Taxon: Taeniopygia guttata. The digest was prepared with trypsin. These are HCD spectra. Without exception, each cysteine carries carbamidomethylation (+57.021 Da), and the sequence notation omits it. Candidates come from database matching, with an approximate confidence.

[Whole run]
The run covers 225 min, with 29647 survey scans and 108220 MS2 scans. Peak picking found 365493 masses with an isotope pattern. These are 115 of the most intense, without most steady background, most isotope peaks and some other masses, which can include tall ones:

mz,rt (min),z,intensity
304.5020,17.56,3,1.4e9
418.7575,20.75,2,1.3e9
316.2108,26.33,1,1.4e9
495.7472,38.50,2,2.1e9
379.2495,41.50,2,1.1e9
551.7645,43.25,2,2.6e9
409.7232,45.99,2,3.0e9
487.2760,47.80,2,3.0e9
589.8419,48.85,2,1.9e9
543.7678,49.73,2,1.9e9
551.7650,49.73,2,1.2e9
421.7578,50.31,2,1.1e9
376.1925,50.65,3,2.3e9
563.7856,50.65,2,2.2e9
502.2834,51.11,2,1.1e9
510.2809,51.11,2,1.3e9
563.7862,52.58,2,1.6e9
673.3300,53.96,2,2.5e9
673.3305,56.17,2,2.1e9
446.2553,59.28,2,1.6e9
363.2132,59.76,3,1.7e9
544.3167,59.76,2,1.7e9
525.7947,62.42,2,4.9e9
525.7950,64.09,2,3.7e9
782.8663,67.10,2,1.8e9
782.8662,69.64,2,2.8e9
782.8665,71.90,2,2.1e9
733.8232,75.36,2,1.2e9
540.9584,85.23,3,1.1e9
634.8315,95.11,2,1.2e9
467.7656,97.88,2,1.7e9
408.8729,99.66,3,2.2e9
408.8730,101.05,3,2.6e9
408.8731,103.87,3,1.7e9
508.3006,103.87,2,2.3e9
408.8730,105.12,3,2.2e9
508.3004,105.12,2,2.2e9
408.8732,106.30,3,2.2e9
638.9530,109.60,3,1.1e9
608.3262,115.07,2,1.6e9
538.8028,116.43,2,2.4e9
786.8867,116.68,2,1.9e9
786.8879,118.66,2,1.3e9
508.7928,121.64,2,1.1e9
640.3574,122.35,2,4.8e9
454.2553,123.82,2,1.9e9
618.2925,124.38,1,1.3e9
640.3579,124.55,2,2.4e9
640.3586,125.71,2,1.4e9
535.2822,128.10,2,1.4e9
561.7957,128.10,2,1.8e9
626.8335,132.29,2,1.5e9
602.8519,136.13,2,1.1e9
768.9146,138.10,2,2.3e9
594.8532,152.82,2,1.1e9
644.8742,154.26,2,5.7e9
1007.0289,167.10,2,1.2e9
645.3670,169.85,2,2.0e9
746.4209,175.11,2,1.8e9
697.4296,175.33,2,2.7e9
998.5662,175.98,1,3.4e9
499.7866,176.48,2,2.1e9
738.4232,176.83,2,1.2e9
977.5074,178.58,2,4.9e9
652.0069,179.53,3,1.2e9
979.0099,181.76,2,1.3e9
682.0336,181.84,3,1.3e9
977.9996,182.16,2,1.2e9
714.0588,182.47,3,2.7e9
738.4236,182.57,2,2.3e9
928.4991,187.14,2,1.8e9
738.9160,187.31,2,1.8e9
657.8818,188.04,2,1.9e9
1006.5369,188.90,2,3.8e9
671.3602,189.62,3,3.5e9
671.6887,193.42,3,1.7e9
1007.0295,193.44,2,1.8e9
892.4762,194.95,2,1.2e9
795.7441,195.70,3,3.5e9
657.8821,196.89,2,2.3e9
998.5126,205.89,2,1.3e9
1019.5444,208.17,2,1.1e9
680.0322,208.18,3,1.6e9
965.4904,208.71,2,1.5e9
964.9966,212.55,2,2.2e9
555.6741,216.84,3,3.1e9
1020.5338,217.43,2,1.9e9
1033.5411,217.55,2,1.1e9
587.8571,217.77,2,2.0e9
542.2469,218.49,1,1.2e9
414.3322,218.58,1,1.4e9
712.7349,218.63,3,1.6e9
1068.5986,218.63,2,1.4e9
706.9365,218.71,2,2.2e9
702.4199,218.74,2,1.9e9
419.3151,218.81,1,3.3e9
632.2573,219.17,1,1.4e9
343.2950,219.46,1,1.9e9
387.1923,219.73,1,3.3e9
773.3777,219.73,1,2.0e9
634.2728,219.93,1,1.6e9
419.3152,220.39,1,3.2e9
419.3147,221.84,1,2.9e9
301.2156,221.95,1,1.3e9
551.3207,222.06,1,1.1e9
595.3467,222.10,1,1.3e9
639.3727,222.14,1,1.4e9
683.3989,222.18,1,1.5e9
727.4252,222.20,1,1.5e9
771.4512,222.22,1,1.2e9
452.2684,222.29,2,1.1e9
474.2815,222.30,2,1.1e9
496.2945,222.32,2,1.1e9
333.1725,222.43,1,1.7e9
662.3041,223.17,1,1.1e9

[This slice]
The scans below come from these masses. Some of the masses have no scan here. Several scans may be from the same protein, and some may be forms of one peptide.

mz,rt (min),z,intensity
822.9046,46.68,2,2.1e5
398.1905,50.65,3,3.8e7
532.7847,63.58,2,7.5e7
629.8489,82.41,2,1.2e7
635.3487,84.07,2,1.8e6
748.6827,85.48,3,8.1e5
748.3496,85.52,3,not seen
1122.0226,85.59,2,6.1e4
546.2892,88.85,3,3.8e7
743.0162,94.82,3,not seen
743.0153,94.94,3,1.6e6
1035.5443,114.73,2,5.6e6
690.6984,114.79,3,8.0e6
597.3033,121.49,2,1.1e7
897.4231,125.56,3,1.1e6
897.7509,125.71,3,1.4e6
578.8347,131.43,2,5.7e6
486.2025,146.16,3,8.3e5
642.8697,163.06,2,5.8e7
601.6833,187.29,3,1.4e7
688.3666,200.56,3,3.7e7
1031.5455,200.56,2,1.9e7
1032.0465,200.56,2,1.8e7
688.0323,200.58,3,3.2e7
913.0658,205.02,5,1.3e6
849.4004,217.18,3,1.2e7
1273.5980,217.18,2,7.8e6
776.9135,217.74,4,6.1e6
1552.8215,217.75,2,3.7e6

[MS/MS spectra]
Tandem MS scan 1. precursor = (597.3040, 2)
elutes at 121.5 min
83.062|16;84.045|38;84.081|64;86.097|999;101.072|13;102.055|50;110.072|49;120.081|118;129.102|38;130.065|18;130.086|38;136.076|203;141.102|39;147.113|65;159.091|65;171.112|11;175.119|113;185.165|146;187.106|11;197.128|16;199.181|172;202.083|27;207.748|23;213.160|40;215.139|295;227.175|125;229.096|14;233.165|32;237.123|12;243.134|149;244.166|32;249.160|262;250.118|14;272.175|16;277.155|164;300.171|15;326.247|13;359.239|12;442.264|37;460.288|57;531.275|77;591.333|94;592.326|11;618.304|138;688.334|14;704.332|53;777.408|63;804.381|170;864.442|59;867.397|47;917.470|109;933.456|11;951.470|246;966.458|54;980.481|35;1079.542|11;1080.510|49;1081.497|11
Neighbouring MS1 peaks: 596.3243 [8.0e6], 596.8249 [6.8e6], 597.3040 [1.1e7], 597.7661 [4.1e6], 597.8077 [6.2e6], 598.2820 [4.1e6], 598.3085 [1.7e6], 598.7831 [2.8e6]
Shortlist:
- LESSWMTALR (firm)
Ion assignments: imm(E-H2O) at 84.045, imm(L/I) at 86.097, imm(E) at 102.055, imm(W) at 159.091, y1 at 175.119, a2 at 215.139, b2 at 243.134, y3 at 359.239, y4 at 460.288, y5 at 591.333, y6 at 777.408, y7 at 864.442, y8-H2O at 933.456, y8 at 951.470, y9 at 1080.510

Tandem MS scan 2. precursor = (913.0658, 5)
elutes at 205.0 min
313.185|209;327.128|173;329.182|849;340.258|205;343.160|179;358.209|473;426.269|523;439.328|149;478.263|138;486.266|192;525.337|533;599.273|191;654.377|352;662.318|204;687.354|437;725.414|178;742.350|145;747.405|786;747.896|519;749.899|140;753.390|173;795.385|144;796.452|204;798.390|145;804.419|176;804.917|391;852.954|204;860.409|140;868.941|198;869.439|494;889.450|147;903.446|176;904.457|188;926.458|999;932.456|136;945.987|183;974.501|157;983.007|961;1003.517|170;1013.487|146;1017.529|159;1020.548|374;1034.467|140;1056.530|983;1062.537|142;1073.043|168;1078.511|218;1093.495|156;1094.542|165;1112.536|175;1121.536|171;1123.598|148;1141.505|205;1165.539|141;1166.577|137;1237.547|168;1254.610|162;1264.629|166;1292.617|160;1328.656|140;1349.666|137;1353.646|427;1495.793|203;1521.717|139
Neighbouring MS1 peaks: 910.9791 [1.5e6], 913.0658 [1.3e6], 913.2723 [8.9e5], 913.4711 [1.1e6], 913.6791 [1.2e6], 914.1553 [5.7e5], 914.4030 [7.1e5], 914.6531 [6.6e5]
Shortlist:
- TNIPFLQN(+0.98)VLAHPQFLAGAADTQFIDENPELFHLRPSQNR at M+1 (speculative)
- TNIPFLQNVLAHPQFLAGAADTQ(+0.98)FIDENPELFHLRPSQNR at M+1 (speculative)
- TNIPFLQNVLAHPQFLAGAADTQFIDENPELFHLRPSQNR at M+2 (speculative)
- TNIPFLQ(+0.98)NVLAHPQFLAGAADTQFIDENPELFHLRPSQNR at M+1 (speculative)
The 1 Da shift has two readings: isotope or deamidation.
Ion assignments for the leading candidate: int. LAGA at 313.185, b3 at 329.182, int. QN(+0.98)V at 343.160, int. IPF at 358.209, int. PFLQ at 486.266, y12++ at 747.405, y13++ at 804.419, y13++ isotope at 804.917, b15-NH3++ at 852.954, y14++ at 868.941, y14++ isotope at 869.439, y15++ at 926.458, y16-NH3++ at 974.501, y16++ at 983.007, b19++ at 1017.529, y17++ at 1056.530, b10-H2O at 1123.598

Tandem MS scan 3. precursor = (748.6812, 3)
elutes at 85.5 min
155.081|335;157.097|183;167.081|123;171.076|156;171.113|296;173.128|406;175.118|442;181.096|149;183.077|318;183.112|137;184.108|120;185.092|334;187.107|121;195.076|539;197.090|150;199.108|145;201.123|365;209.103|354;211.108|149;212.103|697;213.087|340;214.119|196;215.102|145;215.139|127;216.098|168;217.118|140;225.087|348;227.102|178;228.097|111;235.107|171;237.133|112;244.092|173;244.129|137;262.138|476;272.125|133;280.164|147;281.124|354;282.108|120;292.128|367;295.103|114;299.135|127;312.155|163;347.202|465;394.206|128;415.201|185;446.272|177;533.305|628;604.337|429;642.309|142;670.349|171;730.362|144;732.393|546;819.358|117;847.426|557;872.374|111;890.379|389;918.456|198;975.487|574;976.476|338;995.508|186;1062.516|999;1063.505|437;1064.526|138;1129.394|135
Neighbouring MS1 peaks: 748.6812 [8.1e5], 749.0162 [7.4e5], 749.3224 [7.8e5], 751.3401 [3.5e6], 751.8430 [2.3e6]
Shortlist:
- LSEM(+15.99)AAEAAYQSGADQASVTAR at M+1 (firm)
Ion assignments: a2 at 173.128, y1 at 175.118, b2-H2O at 183.112, b2 at 201.123, int. SGA at 216.098, int. GAD at 244.092, int. AAE at 272.125, b3-H2O at 312.155, y3 at 347.202, y4 at 446.272, y5 at 533.305, y6 at 604.337, y7 at 732.393, b8 at 819.358, y8 at 847.426, b9-H2O at 872.374, b9 at 890.379, y9 at 918.456, y10 at 975.487, y11 at 1062.516

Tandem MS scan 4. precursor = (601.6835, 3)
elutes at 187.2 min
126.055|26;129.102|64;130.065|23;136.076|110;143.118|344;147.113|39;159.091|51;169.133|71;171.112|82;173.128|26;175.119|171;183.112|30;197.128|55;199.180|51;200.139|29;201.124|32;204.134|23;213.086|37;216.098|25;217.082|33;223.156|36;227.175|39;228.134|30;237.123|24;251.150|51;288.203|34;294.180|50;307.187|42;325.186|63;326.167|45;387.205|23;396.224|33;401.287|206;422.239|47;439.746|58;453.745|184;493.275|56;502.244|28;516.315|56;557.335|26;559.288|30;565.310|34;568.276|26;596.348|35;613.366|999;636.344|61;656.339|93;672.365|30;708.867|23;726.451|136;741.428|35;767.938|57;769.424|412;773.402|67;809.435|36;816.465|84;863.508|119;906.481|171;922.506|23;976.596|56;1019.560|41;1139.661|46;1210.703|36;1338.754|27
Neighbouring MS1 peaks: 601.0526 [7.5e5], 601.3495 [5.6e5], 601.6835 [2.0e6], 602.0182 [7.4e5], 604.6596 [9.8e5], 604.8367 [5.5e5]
Shortlist:
- GLPPVQAYLHIPDIIR at M+1 (firm)
Ion assignments: imm(Y) at 136.076, a2 at 143.118, int. PV-CO at 169.133, b2 at 171.112, y1 at 175.119, int. PV at 197.128, int. II-CO at 199.180, int. VQ-CO at 200.139, int. PD at 213.086, int. LH-CO at 223.156, int. II at 227.175, int. VQ at 228.134, int. LH at 251.150, y2 at 288.203, int. PPV at 294.180, y5++ at 307.187, int. PVQ at 325.186, int. PVQA at 396.224, y3 at 401.287, int. PPVQ at 422.239, int. PPVQA at 493.275, y4 at 516.315, int. PVQAY at 559.288, y5-NH3 at 596.348, y5 at 613.366, int. PPVQAY at 656.339, y6 at 726.451, y13++ at 767.938, y14++ at 816.465, y7 at 863.508, b9-NH3 at 922.506, y8 at 976.596, y9 at 1139.661, y10 at 1210.703, y11 at 1338.754

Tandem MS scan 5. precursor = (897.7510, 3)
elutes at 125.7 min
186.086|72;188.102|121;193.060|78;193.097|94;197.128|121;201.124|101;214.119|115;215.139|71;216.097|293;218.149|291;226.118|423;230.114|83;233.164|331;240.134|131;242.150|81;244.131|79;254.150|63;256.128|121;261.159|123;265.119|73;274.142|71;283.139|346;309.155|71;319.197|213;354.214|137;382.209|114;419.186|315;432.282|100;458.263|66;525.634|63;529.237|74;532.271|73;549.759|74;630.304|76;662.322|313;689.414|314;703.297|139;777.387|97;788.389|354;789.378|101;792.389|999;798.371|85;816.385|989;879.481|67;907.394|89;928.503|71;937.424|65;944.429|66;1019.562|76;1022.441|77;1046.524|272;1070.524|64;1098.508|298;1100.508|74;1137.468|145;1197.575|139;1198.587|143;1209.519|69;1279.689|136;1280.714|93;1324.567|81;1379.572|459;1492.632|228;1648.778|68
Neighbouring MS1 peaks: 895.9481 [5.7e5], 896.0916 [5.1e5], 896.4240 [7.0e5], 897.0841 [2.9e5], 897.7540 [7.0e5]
Shortlist:
- ARGEDSSLPQGVLGNADDDPYLRED at M+2 (good)
Ion assignments: b5++ at 265.119, int. PQG at 283.139, int. PQGV at 382.209, y3 at 419.186, b5 at 529.237, y4 at 532.271, b11++ at 549.759, b7 at 703.297, a8 at 788.389, y6 at 792.389, b8-H2O at 798.371, b8 at 816.385, y17++ at 937.424, y8 at 1022.441, a11 at 1070.524, b11 at 1098.508, y9 at 1137.468, b12 at 1197.575, b12 isotope at 1198.587, y12 at 1379.572, y13 at 1492.632

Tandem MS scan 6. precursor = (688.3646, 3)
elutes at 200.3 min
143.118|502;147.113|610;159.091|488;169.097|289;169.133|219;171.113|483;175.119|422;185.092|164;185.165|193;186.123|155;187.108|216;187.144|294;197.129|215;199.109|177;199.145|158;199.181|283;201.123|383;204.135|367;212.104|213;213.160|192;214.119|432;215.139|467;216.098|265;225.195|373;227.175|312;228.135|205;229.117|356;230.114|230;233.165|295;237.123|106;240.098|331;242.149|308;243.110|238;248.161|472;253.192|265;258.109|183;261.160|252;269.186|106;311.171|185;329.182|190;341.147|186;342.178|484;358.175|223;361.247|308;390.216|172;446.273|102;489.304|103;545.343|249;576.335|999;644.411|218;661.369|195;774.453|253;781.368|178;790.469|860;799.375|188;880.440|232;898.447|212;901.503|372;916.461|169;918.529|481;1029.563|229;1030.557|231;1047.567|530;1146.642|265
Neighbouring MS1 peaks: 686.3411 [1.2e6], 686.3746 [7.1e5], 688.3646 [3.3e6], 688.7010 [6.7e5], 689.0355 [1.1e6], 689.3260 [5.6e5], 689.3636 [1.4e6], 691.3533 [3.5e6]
Shortlist:
- VNQWTTSVVEQTLSQLTK at M+1 (firm)
Ion assignments: y1 at 147.113, imm(W) at 159.091, a2 at 186.123, b2 at 214.119, y2 at 248.161, int. LSQ-H2O at 311.171, int. LSQ at 329.182, b3 at 342.178, y3 at 361.247, y4 at 489.304, y5 at 576.335, y7 at 790.469, b7-H2O at 799.375, b8-H2O at 898.447, y8-NH3 at 901.503, b8 at 916.461, y8 at 918.529, y9-H2O at 1029.563, y9-NH3 at 1030.557, y9 at 1047.567, y10 at 1146.642

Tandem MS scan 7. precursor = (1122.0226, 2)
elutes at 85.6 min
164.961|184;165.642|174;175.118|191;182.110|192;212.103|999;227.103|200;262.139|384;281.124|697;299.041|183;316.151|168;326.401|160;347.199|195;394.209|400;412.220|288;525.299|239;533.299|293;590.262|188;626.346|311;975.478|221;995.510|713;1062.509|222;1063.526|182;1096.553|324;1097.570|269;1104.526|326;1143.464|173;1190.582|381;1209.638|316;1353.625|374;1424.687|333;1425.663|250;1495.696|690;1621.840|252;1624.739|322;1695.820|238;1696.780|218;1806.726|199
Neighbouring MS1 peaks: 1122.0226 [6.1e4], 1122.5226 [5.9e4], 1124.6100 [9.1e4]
Shortlist:
- LSEM(+15.99)AAEAAYQSGADQASVTAR (good)
Ion assignments: y1 at 175.118, y3 at 347.199, y5 at 533.299, y10 at 975.478, y11 at 1062.509, y12 at 1190.582, y13 at 1353.625, y14 at 1424.687, y15 at 1495.696, y16 at 1624.739, y17 at 1695.820

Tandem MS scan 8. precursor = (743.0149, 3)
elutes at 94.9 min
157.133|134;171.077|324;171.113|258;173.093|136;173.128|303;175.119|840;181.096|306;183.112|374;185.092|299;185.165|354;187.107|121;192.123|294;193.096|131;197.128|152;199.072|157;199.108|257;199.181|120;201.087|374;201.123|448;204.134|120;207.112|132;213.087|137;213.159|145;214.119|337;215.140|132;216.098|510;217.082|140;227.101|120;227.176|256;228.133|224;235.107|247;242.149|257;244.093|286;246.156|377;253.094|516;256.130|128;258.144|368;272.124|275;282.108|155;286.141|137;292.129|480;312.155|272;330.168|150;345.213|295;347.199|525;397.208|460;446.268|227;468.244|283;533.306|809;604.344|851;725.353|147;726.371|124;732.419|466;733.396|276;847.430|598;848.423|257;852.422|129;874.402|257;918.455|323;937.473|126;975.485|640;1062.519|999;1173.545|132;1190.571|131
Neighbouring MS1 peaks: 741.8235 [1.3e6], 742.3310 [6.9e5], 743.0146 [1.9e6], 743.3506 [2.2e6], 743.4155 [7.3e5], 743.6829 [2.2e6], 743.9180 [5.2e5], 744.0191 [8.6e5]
Relative to scan 7, the neutral mass is about 16.01 Da lighter. Shared peaks include scan 7's y1, y3, y5, y10, y11 and y12.
Shortlist:
- LSEMAAEAAYQSGADQASVTAR (firm)
Ion assignments: int. TA at 173.093, a2 at 173.128, y1 at 175.119, b2-H2O at 183.112, int. SV at 187.107, int. SE-H2O at 199.072, int. AE at 201.087, b2 at 201.123, int. AY-CO at 207.112, int. QS at 216.098, int. SE at 217.082, int. AY at 235.107, int. DQ at 244.093, y2 at 246.156, int. ASV at 258.144, int. AAE at 272.124, int. YQ at 292.129, b3-H2O at 312.155, b3 at 330.168, y3 at 347.199, y4 at 446.268, y5 at 533.306, y6 at 604.344, y8 at 847.430, b9 at 874.402, y9 at 918.455, y10 at 975.485, y11 at 1062.519, y12-NH3 at 1173.545, y12 at 1190.571

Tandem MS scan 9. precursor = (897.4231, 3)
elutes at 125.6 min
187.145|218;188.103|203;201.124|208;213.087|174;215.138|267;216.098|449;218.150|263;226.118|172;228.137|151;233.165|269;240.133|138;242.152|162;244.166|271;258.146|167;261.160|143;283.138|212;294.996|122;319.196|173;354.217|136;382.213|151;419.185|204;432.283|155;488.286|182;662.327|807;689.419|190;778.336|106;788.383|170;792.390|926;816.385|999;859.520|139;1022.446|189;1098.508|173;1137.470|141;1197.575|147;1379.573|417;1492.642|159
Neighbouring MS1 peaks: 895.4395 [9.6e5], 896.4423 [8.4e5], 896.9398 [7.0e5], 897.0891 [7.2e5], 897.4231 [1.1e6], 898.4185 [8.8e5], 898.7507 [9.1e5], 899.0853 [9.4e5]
Shortlist:
- ARGEDSSLPQGVLGNADDDPYLRED at M+1 (good)
Ion assignments: int. PQG at 283.138, y3 at 419.185, y6 at 792.390, b8 at 816.385, y8 at 1022.446, b11 at 1098.508, y9 at 1137.470, b12 at 1197.575, y12 at 1379.573, y13 at 1492.642

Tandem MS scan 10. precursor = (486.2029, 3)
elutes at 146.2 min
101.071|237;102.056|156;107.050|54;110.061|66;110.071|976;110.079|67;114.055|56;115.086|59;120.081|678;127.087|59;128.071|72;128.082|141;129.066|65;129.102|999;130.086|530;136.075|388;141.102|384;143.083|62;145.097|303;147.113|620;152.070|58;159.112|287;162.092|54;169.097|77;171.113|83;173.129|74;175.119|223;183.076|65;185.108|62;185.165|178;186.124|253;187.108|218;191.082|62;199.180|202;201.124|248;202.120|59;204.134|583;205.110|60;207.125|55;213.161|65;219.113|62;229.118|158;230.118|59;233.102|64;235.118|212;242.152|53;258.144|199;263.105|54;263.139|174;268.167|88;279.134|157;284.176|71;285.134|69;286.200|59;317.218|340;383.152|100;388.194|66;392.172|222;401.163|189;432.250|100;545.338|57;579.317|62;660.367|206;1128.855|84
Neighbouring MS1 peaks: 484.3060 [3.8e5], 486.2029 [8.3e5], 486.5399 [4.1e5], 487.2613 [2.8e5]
Shortlist: unidentified

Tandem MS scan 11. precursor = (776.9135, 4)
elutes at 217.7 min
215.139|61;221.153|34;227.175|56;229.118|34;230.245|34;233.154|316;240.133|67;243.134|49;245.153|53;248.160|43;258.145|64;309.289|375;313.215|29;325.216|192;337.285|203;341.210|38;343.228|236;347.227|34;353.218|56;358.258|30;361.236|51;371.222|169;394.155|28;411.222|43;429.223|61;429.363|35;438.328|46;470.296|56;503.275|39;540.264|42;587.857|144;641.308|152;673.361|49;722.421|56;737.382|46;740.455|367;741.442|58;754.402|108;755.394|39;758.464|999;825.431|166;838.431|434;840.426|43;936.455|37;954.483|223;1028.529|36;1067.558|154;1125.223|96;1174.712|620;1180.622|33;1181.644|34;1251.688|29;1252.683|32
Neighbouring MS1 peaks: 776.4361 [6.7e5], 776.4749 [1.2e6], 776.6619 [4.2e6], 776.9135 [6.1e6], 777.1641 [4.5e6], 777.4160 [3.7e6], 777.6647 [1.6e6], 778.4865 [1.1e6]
Shortlist:
- AVSLVTDSTATLLSQTTYALIEALTEYTK at M+1 (good)
Ion assignments: b3-H2O at 240.133, y2 at 248.160, b3 at 258.145, b4-H2O at 353.218, b4 at 371.222, y3 at 411.222, b5 at 470.296, y4 at 540.264, y5 at 641.308, y6 at 754.402, b8-H2O at 755.394, y7 at 825.431, y8-H2O at 936.455, y8 at 954.483, b11-H2O at 1028.529, y9 at 1067.558, y11 at 1251.688, y11 isotope at 1252.683

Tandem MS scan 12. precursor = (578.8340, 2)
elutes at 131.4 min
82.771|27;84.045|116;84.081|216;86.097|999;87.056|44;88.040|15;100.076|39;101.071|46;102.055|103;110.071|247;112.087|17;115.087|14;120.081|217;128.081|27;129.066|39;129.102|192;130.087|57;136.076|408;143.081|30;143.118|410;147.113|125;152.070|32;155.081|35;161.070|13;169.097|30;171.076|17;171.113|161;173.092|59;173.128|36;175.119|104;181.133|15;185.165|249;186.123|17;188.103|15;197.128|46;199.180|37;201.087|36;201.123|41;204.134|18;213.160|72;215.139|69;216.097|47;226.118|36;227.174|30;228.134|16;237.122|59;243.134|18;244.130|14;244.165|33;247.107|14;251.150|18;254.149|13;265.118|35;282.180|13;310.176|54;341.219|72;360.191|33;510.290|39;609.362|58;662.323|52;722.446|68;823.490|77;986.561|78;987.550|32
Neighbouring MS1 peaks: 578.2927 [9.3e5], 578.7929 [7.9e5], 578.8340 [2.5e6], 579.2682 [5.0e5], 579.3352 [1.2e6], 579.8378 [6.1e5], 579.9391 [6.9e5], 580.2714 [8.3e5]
Shortlist:
- AVYTLVSLYK (firm)
Ion assignments: imm(K-NH3) at 84.081, imm(L/I) at 86.097, y1-H2O at 129.102, y1-NH3 at 130.087, imm(Y) at 136.076, a2 at 143.118, y1 at 147.113, b2 at 171.113, int. SL-CO at 173.128, int. LV-CO at 185.165, int. TL-H2O at 197.128, int. SL at 201.123, int. LV at 213.160, int. TL at 215.139, int. YT-CO at 237.122, int. YT-H2O at 247.107, int. YT at 265.118, y2 at 310.176, y4 at 510.290, y5 at 609.362, y6 at 722.446, y7 at 823.490, y8 at 986.561

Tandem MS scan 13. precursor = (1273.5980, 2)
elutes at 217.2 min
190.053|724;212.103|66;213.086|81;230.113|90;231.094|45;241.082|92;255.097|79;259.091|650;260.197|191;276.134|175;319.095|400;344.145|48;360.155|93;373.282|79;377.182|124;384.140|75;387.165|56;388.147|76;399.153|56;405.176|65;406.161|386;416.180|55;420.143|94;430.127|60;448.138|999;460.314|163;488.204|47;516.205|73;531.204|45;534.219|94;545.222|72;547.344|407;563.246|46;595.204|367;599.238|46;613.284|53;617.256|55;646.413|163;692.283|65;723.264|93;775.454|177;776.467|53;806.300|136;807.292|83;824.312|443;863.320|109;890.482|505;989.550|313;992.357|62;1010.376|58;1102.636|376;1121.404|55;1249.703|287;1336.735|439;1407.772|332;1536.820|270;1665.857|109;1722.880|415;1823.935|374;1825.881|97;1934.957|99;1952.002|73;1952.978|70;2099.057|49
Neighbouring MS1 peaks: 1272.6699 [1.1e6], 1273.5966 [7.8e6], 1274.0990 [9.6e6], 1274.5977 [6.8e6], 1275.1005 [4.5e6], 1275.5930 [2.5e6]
Shortlist:
- (+42.01)-M(+15.99)EEFQTGEEASFLVDEVSSIIK (firm)
Ion assignments: b1 at 190.053, int. QT-H2O at 212.103, int. QT at 230.113, int. EE-H2O at 241.082, b2-CH4SO at 255.097, int. EE at 259.091, y2 at 260.197, int. FQ at 276.134, b2 at 319.095, int. VDE at 344.145, y3 at 373.282, int. FQT at 377.182, b3-CH4SO at 384.140, int. EFQ-H2O at 387.165, int. EEF-H2O at 388.147, int. EFQ at 405.176, int. EEF at 406.161, int. QTGE at 416.180, a3 at 420.143, b3-H2O at 430.127, b3 at 448.138, y4 at 460.314, b4-CH4SO at 531.204, int. EEFQ at 534.219, y5 at 547.344, b4 at 595.204, y6 at 646.413, b5 at 723.264, y7 at 775.454, b6-H2O at 806.300, b6-NH3 at 807.292, b6 at 824.312, b7-H2O at 863.320, y8 at 890.482, y9 at 989.550, b8-H2O at 992.357, b8 at 1010.376, y10 at 1102.636, b9-H2O at 1121.404, y11 at 1249.703, y12 at 1336.735, y13 at 1407.772, y14 at 1536.820, y15 at 1665.857, y16 at 1722.880, y17 at 1823.935, y18-NH3 at 1934.957, y19 at 2099.057

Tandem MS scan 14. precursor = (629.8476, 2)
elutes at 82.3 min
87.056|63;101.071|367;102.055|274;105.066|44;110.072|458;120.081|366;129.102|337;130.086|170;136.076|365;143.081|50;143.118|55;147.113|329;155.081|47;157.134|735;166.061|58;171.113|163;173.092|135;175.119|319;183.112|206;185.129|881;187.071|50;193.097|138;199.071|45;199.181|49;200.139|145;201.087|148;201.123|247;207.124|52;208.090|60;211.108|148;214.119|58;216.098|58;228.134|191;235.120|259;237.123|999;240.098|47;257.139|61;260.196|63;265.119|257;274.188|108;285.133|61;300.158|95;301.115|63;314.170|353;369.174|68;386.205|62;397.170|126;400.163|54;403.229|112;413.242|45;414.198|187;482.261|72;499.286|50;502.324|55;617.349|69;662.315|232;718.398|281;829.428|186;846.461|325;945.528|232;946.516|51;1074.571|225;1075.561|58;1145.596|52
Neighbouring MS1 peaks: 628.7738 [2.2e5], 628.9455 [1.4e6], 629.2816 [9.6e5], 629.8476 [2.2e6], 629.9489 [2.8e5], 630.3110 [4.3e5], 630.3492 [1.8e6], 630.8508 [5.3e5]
Shortlist:
- LAEVQTDELIK (firm)
Ion assignments: imm(Q) at 101.071, imm(E) at 102.055, y1-H2O at 129.102, y1-NH3 at 130.086, y1 at 147.113, a2 at 157.134, b2 at 185.129, y2 at 260.196, int. AEV at 300.158, b3 at 314.170, b4 at 413.242, y4 at 502.324, y5 at 617.349, y6 at 718.398, y7-NH3 at 829.428, y7 at 846.461, y8 at 945.528, y9 at 1074.571, y10 at 1145.596

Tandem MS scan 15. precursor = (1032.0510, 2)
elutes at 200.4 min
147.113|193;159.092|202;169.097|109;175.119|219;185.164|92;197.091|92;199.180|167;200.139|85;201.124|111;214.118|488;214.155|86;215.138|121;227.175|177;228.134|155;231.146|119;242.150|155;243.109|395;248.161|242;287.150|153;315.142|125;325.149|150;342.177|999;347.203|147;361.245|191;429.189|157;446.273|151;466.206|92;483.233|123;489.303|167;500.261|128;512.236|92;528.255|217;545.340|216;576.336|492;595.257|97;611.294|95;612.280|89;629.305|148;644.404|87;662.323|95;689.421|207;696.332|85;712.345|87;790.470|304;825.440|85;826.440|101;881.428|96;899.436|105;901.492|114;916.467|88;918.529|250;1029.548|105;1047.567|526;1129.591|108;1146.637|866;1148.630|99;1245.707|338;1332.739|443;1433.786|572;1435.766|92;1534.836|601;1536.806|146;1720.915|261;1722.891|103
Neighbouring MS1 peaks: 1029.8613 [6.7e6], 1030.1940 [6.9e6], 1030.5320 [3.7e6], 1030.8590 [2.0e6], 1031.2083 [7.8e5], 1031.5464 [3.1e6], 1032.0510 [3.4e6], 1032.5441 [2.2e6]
Shortlist:
- VNQWTTSVVEQTLSQLTK at M+1 (firm)
Ion assignments: y1 at 147.113, imm(W) at 159.092, b2-NH3 at 197.091, int. LS at 201.124, b2 at 214.118, int. QL-CO at 214.155, int. TL at 215.138, int. QL at 242.150, int. NQ at 243.109, y2 at 248.161, b3-NH3 at 325.149, b3 at 342.177, y3 at 361.245, int. NQW at 429.189, y4 at 489.303, a4 at 500.261, b4 at 528.255, y5 at 576.336, b5-H2O at 611.294, b5-NH3 at 612.280, b5 at 629.305, y6 at 689.421, b6-H2O at 712.345, y7 at 790.470, y8-NH3 at 901.492, y8 at 918.529, y9 at 1047.567, y10 at 1146.637, y11 at 1245.707, y12 at 1332.739, y13 at 1433.786, y14 at 1534.836, y15 at 1720.915

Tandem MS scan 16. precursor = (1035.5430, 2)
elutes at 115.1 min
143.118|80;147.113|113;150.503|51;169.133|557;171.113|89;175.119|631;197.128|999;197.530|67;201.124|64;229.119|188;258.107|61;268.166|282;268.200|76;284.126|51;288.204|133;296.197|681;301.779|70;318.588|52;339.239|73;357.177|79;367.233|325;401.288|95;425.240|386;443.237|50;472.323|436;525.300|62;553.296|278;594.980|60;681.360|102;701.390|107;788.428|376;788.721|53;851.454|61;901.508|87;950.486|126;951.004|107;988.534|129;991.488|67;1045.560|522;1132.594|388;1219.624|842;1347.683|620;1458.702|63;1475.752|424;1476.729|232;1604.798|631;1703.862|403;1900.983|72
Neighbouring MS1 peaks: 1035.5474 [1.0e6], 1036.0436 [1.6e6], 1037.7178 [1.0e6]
Shortlist:
- AVPVVEQQSSGSLSNDALIR (firm)
Ion assignments: a2 at 143.118, int. VP-CO at 169.133, b2 at 171.113, y1 at 175.119, int. VP at 197.128, int. SL at 201.124, int. VE at 229.119, int. EQ at 258.107, b3 at 268.166, y2 at 288.204, int. VPV at 296.197, a4 at 339.239, int. VEQ at 357.177, b4 at 367.233, y3 at 401.288, int. PVVE at 425.240, y4 at 472.323, int. PVVEQ at 553.296, int. PVVEQQ at 681.360, y6 at 701.390, y7 at 788.428, b8 at 851.454, y8 at 901.508, y18++ at 950.486, y9 at 988.534, y10 at 1045.560, y11 at 1132.594, y12 at 1219.624, y13 at 1347.683, y14-NH3 at 1458.702, y14 at 1475.752, y15 at 1604.798, y16 at 1703.862

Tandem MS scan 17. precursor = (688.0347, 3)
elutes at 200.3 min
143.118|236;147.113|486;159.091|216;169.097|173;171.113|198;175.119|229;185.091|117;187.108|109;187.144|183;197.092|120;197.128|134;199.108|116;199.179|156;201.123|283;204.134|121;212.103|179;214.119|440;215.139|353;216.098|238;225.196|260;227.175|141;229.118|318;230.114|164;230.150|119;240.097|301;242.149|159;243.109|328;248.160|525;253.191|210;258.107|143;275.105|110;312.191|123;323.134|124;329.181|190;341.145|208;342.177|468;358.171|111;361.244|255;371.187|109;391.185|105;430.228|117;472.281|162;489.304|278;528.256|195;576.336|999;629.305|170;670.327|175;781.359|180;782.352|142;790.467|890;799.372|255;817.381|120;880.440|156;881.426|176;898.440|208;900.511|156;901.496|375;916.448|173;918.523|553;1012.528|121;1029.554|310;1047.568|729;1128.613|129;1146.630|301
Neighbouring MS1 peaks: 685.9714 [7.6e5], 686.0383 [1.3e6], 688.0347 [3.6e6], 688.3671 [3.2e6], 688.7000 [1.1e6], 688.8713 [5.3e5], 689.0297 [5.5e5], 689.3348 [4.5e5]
Shortlist:
- VNQWTTSVVEQTLSQLTK (firm)
Ion assignments: y1 at 147.113, imm(W) at 159.091, int. SV-H2O at 169.097, int. SV at 187.108, int. TL-CO at 187.144, b2-NH3 at 197.092, int. TL-H2O at 197.128, int. LS at 201.123, int. QT-H2O at 212.103, b2 at 214.119, int. TL at 215.139, int. SQ at 216.098, int. VE at 229.118, int. QT at 230.114, y2-H2O at 230.150, int. EQ-H2O at 240.097, int. QL at 242.149, int. NQ at 243.109, y2 at 248.160, int. EQ at 258.107, int. LSQ at 329.181, b3 at 342.177, y3 at 361.244, int. QTLS at 430.228, y4-NH3 at 472.281, y4 at 489.304, b4 at 528.256, y5 at 576.336, b5 at 629.305, y7 at 790.467, b7-H2O at 799.372, b7 at 817.381, b8-H2O at 898.440, y8-H2O at 900.511, y8-NH3 at 901.496, b8 at 916.448, y8 at 918.523, y9-H2O at 1029.554, y9 at 1047.568, y10 at 1146.630

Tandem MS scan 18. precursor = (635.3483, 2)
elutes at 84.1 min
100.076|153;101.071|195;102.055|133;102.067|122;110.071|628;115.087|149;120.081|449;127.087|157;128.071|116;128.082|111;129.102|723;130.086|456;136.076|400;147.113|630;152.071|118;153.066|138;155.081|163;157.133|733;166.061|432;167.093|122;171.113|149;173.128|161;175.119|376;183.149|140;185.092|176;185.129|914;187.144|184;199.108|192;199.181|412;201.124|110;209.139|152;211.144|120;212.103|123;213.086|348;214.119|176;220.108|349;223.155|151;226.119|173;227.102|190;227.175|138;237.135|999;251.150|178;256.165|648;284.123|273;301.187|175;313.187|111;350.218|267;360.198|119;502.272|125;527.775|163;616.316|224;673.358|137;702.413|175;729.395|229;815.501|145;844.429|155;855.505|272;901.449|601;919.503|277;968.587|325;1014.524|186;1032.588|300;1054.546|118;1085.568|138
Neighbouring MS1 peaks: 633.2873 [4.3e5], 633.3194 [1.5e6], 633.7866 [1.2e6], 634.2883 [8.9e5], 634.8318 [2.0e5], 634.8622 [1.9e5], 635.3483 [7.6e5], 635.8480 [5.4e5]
Shortlist:
- ALALGDLNAAGQR (firm)
Ion assignments: imm(Q) at 101.071, a2 at 157.133, y1 at 175.119, b2 at 185.129, b3 at 256.165, y3 at 360.198, y5 at 502.272, y6 at 616.316, y7 at 729.395, y8 at 844.429, y9 at 901.449, y10 at 1014.524, y11 at 1085.568

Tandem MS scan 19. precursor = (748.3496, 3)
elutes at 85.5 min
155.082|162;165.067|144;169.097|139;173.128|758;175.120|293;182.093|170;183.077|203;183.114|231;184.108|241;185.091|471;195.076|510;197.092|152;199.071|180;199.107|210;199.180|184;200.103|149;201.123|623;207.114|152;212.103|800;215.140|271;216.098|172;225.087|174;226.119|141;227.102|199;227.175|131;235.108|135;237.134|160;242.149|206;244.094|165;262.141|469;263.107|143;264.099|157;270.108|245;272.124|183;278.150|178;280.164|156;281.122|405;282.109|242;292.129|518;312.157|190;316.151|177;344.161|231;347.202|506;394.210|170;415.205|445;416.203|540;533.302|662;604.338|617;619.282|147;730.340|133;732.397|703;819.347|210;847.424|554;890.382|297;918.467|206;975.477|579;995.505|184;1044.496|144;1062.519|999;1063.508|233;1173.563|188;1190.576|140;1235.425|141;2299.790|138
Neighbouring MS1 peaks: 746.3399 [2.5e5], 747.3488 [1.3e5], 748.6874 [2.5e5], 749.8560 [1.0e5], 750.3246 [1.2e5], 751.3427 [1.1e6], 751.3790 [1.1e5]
The same neutral mass as scan 7, in a different charge state and at about the same time. Shared peaks include that scan's y1, y3, y5, y10, y11 and y12.
Shortlist:
- LSEM(+15.99)AAEAAYQSGADQASVTAR (firm)
Ion assignments: a2 at 173.128, y1 at 175.120, b2-H2O at 183.114, int. QA at 200.103, b2 at 201.123, int. AY-CO at 207.114, int. QS at 216.098, int. AY at 235.108, int. DQ at 244.094, int. AAE at 272.124, int. YQ at 292.129, b3-H2O at 312.157, y3 at 347.202, y8-H2O++ at 415.205, y5 at 533.302, y6 at 604.338, b6 at 619.282, y7 at 732.397, b8 at 819.347, y8 at 847.424, b9 at 890.382, y9 at 918.467, y10 at 975.477, y11-H2O at 1044.496, y11 at 1062.519, y12-NH3 at 1173.563, y12 at 1190.576

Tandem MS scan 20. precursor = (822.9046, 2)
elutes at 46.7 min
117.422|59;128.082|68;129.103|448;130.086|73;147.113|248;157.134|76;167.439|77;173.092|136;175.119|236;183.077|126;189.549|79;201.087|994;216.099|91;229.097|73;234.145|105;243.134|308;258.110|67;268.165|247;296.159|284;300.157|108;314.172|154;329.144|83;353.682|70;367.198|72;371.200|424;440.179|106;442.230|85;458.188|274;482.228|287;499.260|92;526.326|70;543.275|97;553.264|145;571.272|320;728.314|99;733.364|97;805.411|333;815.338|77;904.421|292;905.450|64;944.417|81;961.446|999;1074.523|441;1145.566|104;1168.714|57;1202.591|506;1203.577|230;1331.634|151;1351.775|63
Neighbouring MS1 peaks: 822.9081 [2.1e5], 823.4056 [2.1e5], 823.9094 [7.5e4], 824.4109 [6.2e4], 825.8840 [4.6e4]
Shortlist:
- EAIEGAIGGNAYQHSK (firm)
Ion assignments: y1-H2O at 129.103, y1-NH3 at 130.086, y1 at 147.113, a2 at 173.092, b2-H2O at 183.077, b2 at 201.087, y2 at 234.145, int. IE at 243.134, int. EGA at 258.110, b3-H2O at 296.159, int. IEG at 300.157, b3 at 314.172, y3 at 371.200, b5-H2O at 482.228, y4 at 499.260, a6 at 543.275, b6-H2O at 553.264, b6 at 571.272, y6 at 733.364, y8 at 904.421, y9-NH3 at 944.417, y9 at 961.446, y10 at 1074.523, y11 at 1145.566, y12 at 1202.591, y13 at 1331.634

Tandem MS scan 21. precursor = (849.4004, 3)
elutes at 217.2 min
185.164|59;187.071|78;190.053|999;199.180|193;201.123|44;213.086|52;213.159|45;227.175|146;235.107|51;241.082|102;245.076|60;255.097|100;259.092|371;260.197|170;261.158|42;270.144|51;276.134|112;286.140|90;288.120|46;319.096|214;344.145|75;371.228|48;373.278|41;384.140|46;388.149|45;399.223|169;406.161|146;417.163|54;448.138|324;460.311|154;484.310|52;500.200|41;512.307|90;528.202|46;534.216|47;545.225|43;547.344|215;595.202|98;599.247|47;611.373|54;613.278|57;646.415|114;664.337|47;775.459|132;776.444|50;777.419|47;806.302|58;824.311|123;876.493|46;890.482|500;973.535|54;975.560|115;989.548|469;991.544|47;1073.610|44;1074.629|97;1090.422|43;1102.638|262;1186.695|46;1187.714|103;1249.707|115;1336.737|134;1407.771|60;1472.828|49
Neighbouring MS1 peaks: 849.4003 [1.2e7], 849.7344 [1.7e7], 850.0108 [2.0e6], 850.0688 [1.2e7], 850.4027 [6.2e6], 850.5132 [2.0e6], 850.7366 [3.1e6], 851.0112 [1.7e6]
Same neutral mass as scan 13, in a different charge state and at about the same time. Shared peaks include that scan's y6, y7, y8, y9, y10, y11, y12 and y13.
Shortlist:
- (+42.01)-M(+15.99)EEFQTGEEASFLVDEVSSIIK (firm)
Ion assignments: int. LV-CO at 185.164, int. GE at 187.071, b1 at 190.053, int. II-CO at 199.180, int. SI at 201.123, int. LV at 213.159, int. II at 227.175, int. SF at 235.107, int. EE-H2O at 241.082, int. DE at 245.076, b2-CH4SO at 255.097, int. EE at 259.092, y2 at 260.197, int. FL at 261.158, int. FQ at 276.134, int. TGE at 288.120, b2 at 319.096, int. VDE at 344.145, y3 at 373.278, b3-CH4SO at 384.140, int. EEF-H2O at 388.149, int. EEF at 406.161, int. TGEE at 417.163, b3 at 448.138, y4 at 460.311, int. EEFQ at 534.216, y5 at 547.344, b4 at 595.202, y6 at 646.415, y7 at 775.459, b6-H2O at 806.302, b6 at 824.311, y8 at 890.482, y9 at 989.548, y10 at 1102.638, y11 at 1249.707, y12 at 1336.737, y13 at 1407.771

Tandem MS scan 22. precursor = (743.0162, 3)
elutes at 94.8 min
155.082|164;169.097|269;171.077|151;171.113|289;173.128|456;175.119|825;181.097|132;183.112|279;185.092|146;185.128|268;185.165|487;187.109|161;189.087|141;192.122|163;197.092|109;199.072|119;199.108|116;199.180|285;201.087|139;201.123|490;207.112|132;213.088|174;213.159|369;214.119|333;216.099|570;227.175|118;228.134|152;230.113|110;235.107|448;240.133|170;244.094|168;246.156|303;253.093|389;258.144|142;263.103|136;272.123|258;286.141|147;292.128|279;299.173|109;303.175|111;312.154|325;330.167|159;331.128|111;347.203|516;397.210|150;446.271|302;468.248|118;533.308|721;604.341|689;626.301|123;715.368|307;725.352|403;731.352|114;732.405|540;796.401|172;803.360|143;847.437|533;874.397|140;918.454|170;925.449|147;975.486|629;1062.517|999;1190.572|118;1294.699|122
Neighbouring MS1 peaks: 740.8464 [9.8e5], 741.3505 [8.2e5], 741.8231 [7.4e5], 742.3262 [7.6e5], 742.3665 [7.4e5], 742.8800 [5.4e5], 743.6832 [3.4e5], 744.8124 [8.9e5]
Same precursor as scan 8 and at about the same time. Recurring here: scan 8's y4, y5, y6, y8, y9, y10, y11 and y12.
Shortlist:
- LSEMAAEAAYQSGADQASVTAR (firm)
Ion assignments: int. SV-H2O at 169.097, a2 at 173.128, y1 at 175.119, b2-H2O at 183.112, int. SV at 187.109, int. AE at 201.087, b2 at 201.123, int. AY-CO at 207.112, int. QS at 216.099, int. AY at 235.107, int. ASV-H2O at 240.133, int. DQ at 244.094, y2 at 246.156, int. ASV at 258.144, int. AAE at 272.123, int. YQ at 292.128, b3-H2O at 312.154, b3 at 330.167, y3 at 347.203, y4 at 446.271, y5 at 533.308, y6 at 604.341, y7-NH3 at 715.368, y7 at 732.405, b8 at 803.360, y8 at 847.437, b9 at 874.397, y9 at 918.454, y10 at 975.486, y11 at 1062.517, y12 at 1190.572

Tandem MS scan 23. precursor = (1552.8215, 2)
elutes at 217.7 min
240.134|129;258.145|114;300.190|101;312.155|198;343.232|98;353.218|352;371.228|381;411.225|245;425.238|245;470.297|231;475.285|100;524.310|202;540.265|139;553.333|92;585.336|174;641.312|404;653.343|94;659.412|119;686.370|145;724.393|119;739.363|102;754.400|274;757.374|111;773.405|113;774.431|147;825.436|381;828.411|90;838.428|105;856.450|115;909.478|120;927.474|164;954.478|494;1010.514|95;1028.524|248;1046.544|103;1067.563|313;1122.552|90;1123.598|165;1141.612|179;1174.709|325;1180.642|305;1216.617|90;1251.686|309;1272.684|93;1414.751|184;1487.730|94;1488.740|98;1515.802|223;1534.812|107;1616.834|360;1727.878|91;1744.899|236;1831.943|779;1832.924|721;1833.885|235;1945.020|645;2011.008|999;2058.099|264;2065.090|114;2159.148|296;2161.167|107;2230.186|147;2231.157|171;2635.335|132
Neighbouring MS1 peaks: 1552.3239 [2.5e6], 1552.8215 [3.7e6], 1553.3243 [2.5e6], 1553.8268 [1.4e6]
Shortlist:
- AVSLVTDSTATLLSQTTYALIEALTEYTK at M+1 (firm)
Ion assignments: b3-H2O at 240.134, b3 at 258.145, int. VSL at 300.190, a4 at 343.232, b4-H2O at 353.218, b4 at 371.228, y3 at 411.225, b5 at 470.297, y4 at 540.265, b6-H2O at 553.333, y5 at 641.312, b7 at 686.370, y6 at 754.400, b8 at 773.405, y7 at 825.436, b9-H2O at 856.450, b10-H2O at 927.474, y8 at 954.478, b11-H2O at 1028.524, b11 at 1046.544, y9 at 1067.563, b12-H2O at 1141.612, y10 at 1180.642, y11 at 1251.686, y12 at 1414.751, y13 at 1515.802, y14 at 1616.834, y15-NH3 at 1727.878, y15 at 1744.899, y16 at 1831.943, y17 at 1945.020, y18 at 2058.099, y19 at 2159.148, y20 at 2230.186

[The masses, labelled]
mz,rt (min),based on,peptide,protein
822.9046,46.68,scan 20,EAIEGAIGGNAYQHSK,DYNLT1
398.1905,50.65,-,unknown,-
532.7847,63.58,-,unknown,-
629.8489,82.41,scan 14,LAEVQTDELIK,DIABLO
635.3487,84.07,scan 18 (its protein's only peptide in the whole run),ALALGDLNAAGQR,Pyruvate carboxylase (A0A674GEJ8) (rests on one peptide)
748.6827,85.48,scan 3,LSEM(+15.99)AAEAAYQSGADQASVTAR at M+1,DIABLO
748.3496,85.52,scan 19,LSEM(+15.99)AAEAAYQSGADQASVTAR,DIABLO
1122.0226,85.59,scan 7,LSEM(+15.99)AAEAAYQSGADQASVTAR,DIABLO
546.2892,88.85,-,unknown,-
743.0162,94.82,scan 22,LSEMAAEAAYQSGADQASVTAR,DIABLO
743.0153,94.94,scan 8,LSEMAAEAAYQSGADQASVTAR,DIABLO
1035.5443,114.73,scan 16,AVPVVEQQSSGSLSNDALIR,DIABLO
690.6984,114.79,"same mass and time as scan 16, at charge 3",AVPVVEQQSSGSLSNDALIR,DIABLO
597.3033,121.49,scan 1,LESSWMTALR,DIABLO
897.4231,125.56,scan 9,ARGEDSSLPQGVLGNADDDPYLRED at M+1,DIABLO
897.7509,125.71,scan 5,ARGEDSSLPQGVLGNADDDPYLRED at M+2,DIABLO
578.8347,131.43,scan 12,AVYTLVSLYK,DIABLO
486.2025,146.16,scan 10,unknown,-
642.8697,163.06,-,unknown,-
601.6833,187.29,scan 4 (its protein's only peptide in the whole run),GLPPVQAYLHIPDIIR at M+1,Pyruvate carboxylase (A0A674GEJ8) (rests on one peptide)
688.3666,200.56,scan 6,VNQWTTSVVEQTLSQLTK at M+1,DYNLT1
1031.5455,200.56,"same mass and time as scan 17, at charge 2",VNQWTTSVVEQTLSQLTK,DYNLT1
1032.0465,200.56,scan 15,VNQWTTSVVEQTLSQLTK at M+1,DYNLT1
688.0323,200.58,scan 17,VNQWTTSVVEQTLSQLTK,DYNLT1
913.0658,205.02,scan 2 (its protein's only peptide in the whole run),TNIPFLQN(+0.98)VLAHPQFLAGAADTQFIDENPELFHLRPSQNR at M+1 (only a guess),"Pyruvate carboxylase (A0A674GEJ8), if the peptide is right (rests on one peptide)"
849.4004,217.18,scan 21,(+42.01)-M(+15.99)EEFQTGEEASFLVDEVSSIIK,DYNLT1
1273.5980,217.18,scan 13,(+42.01)-M(+15.99)EEFQTGEEASFLVDEVSSIIK,DYNLT1
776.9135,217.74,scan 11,AVSLVTDSTATLLSQTTYALIEALTEYTK at M+1,DIABLO
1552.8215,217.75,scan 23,AVSLVTDSTATLLSQTTYALIEALTEYTK at M+1,DIABLO

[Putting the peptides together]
- Scans 1, 3, 5, 7, 8, 9, 11, 12, 14, 16, 19, 22 and 23: 7 peptides of Direct IAP-binding protein with low pI (DIABLO, H0Z705). These scans cover residues 49-68, 70-108, 146-177 and 201-236 of its 236 residues.
- Scans 4 and 18: 2 peptides of Pyruvate carboxylase (PC, A0A674GEJ8). These scans cover residues 87-102 and 1060-1072 of its 1176 residues. Scan 2 may belong here too.
- Scans 6, 13, 15, 17, 20 and 21: 3 peptides of Dynein light chain Tctex-type 1 (DYNLT1, B5FXR4). These scans cover residues 1-56 of its 113 residues.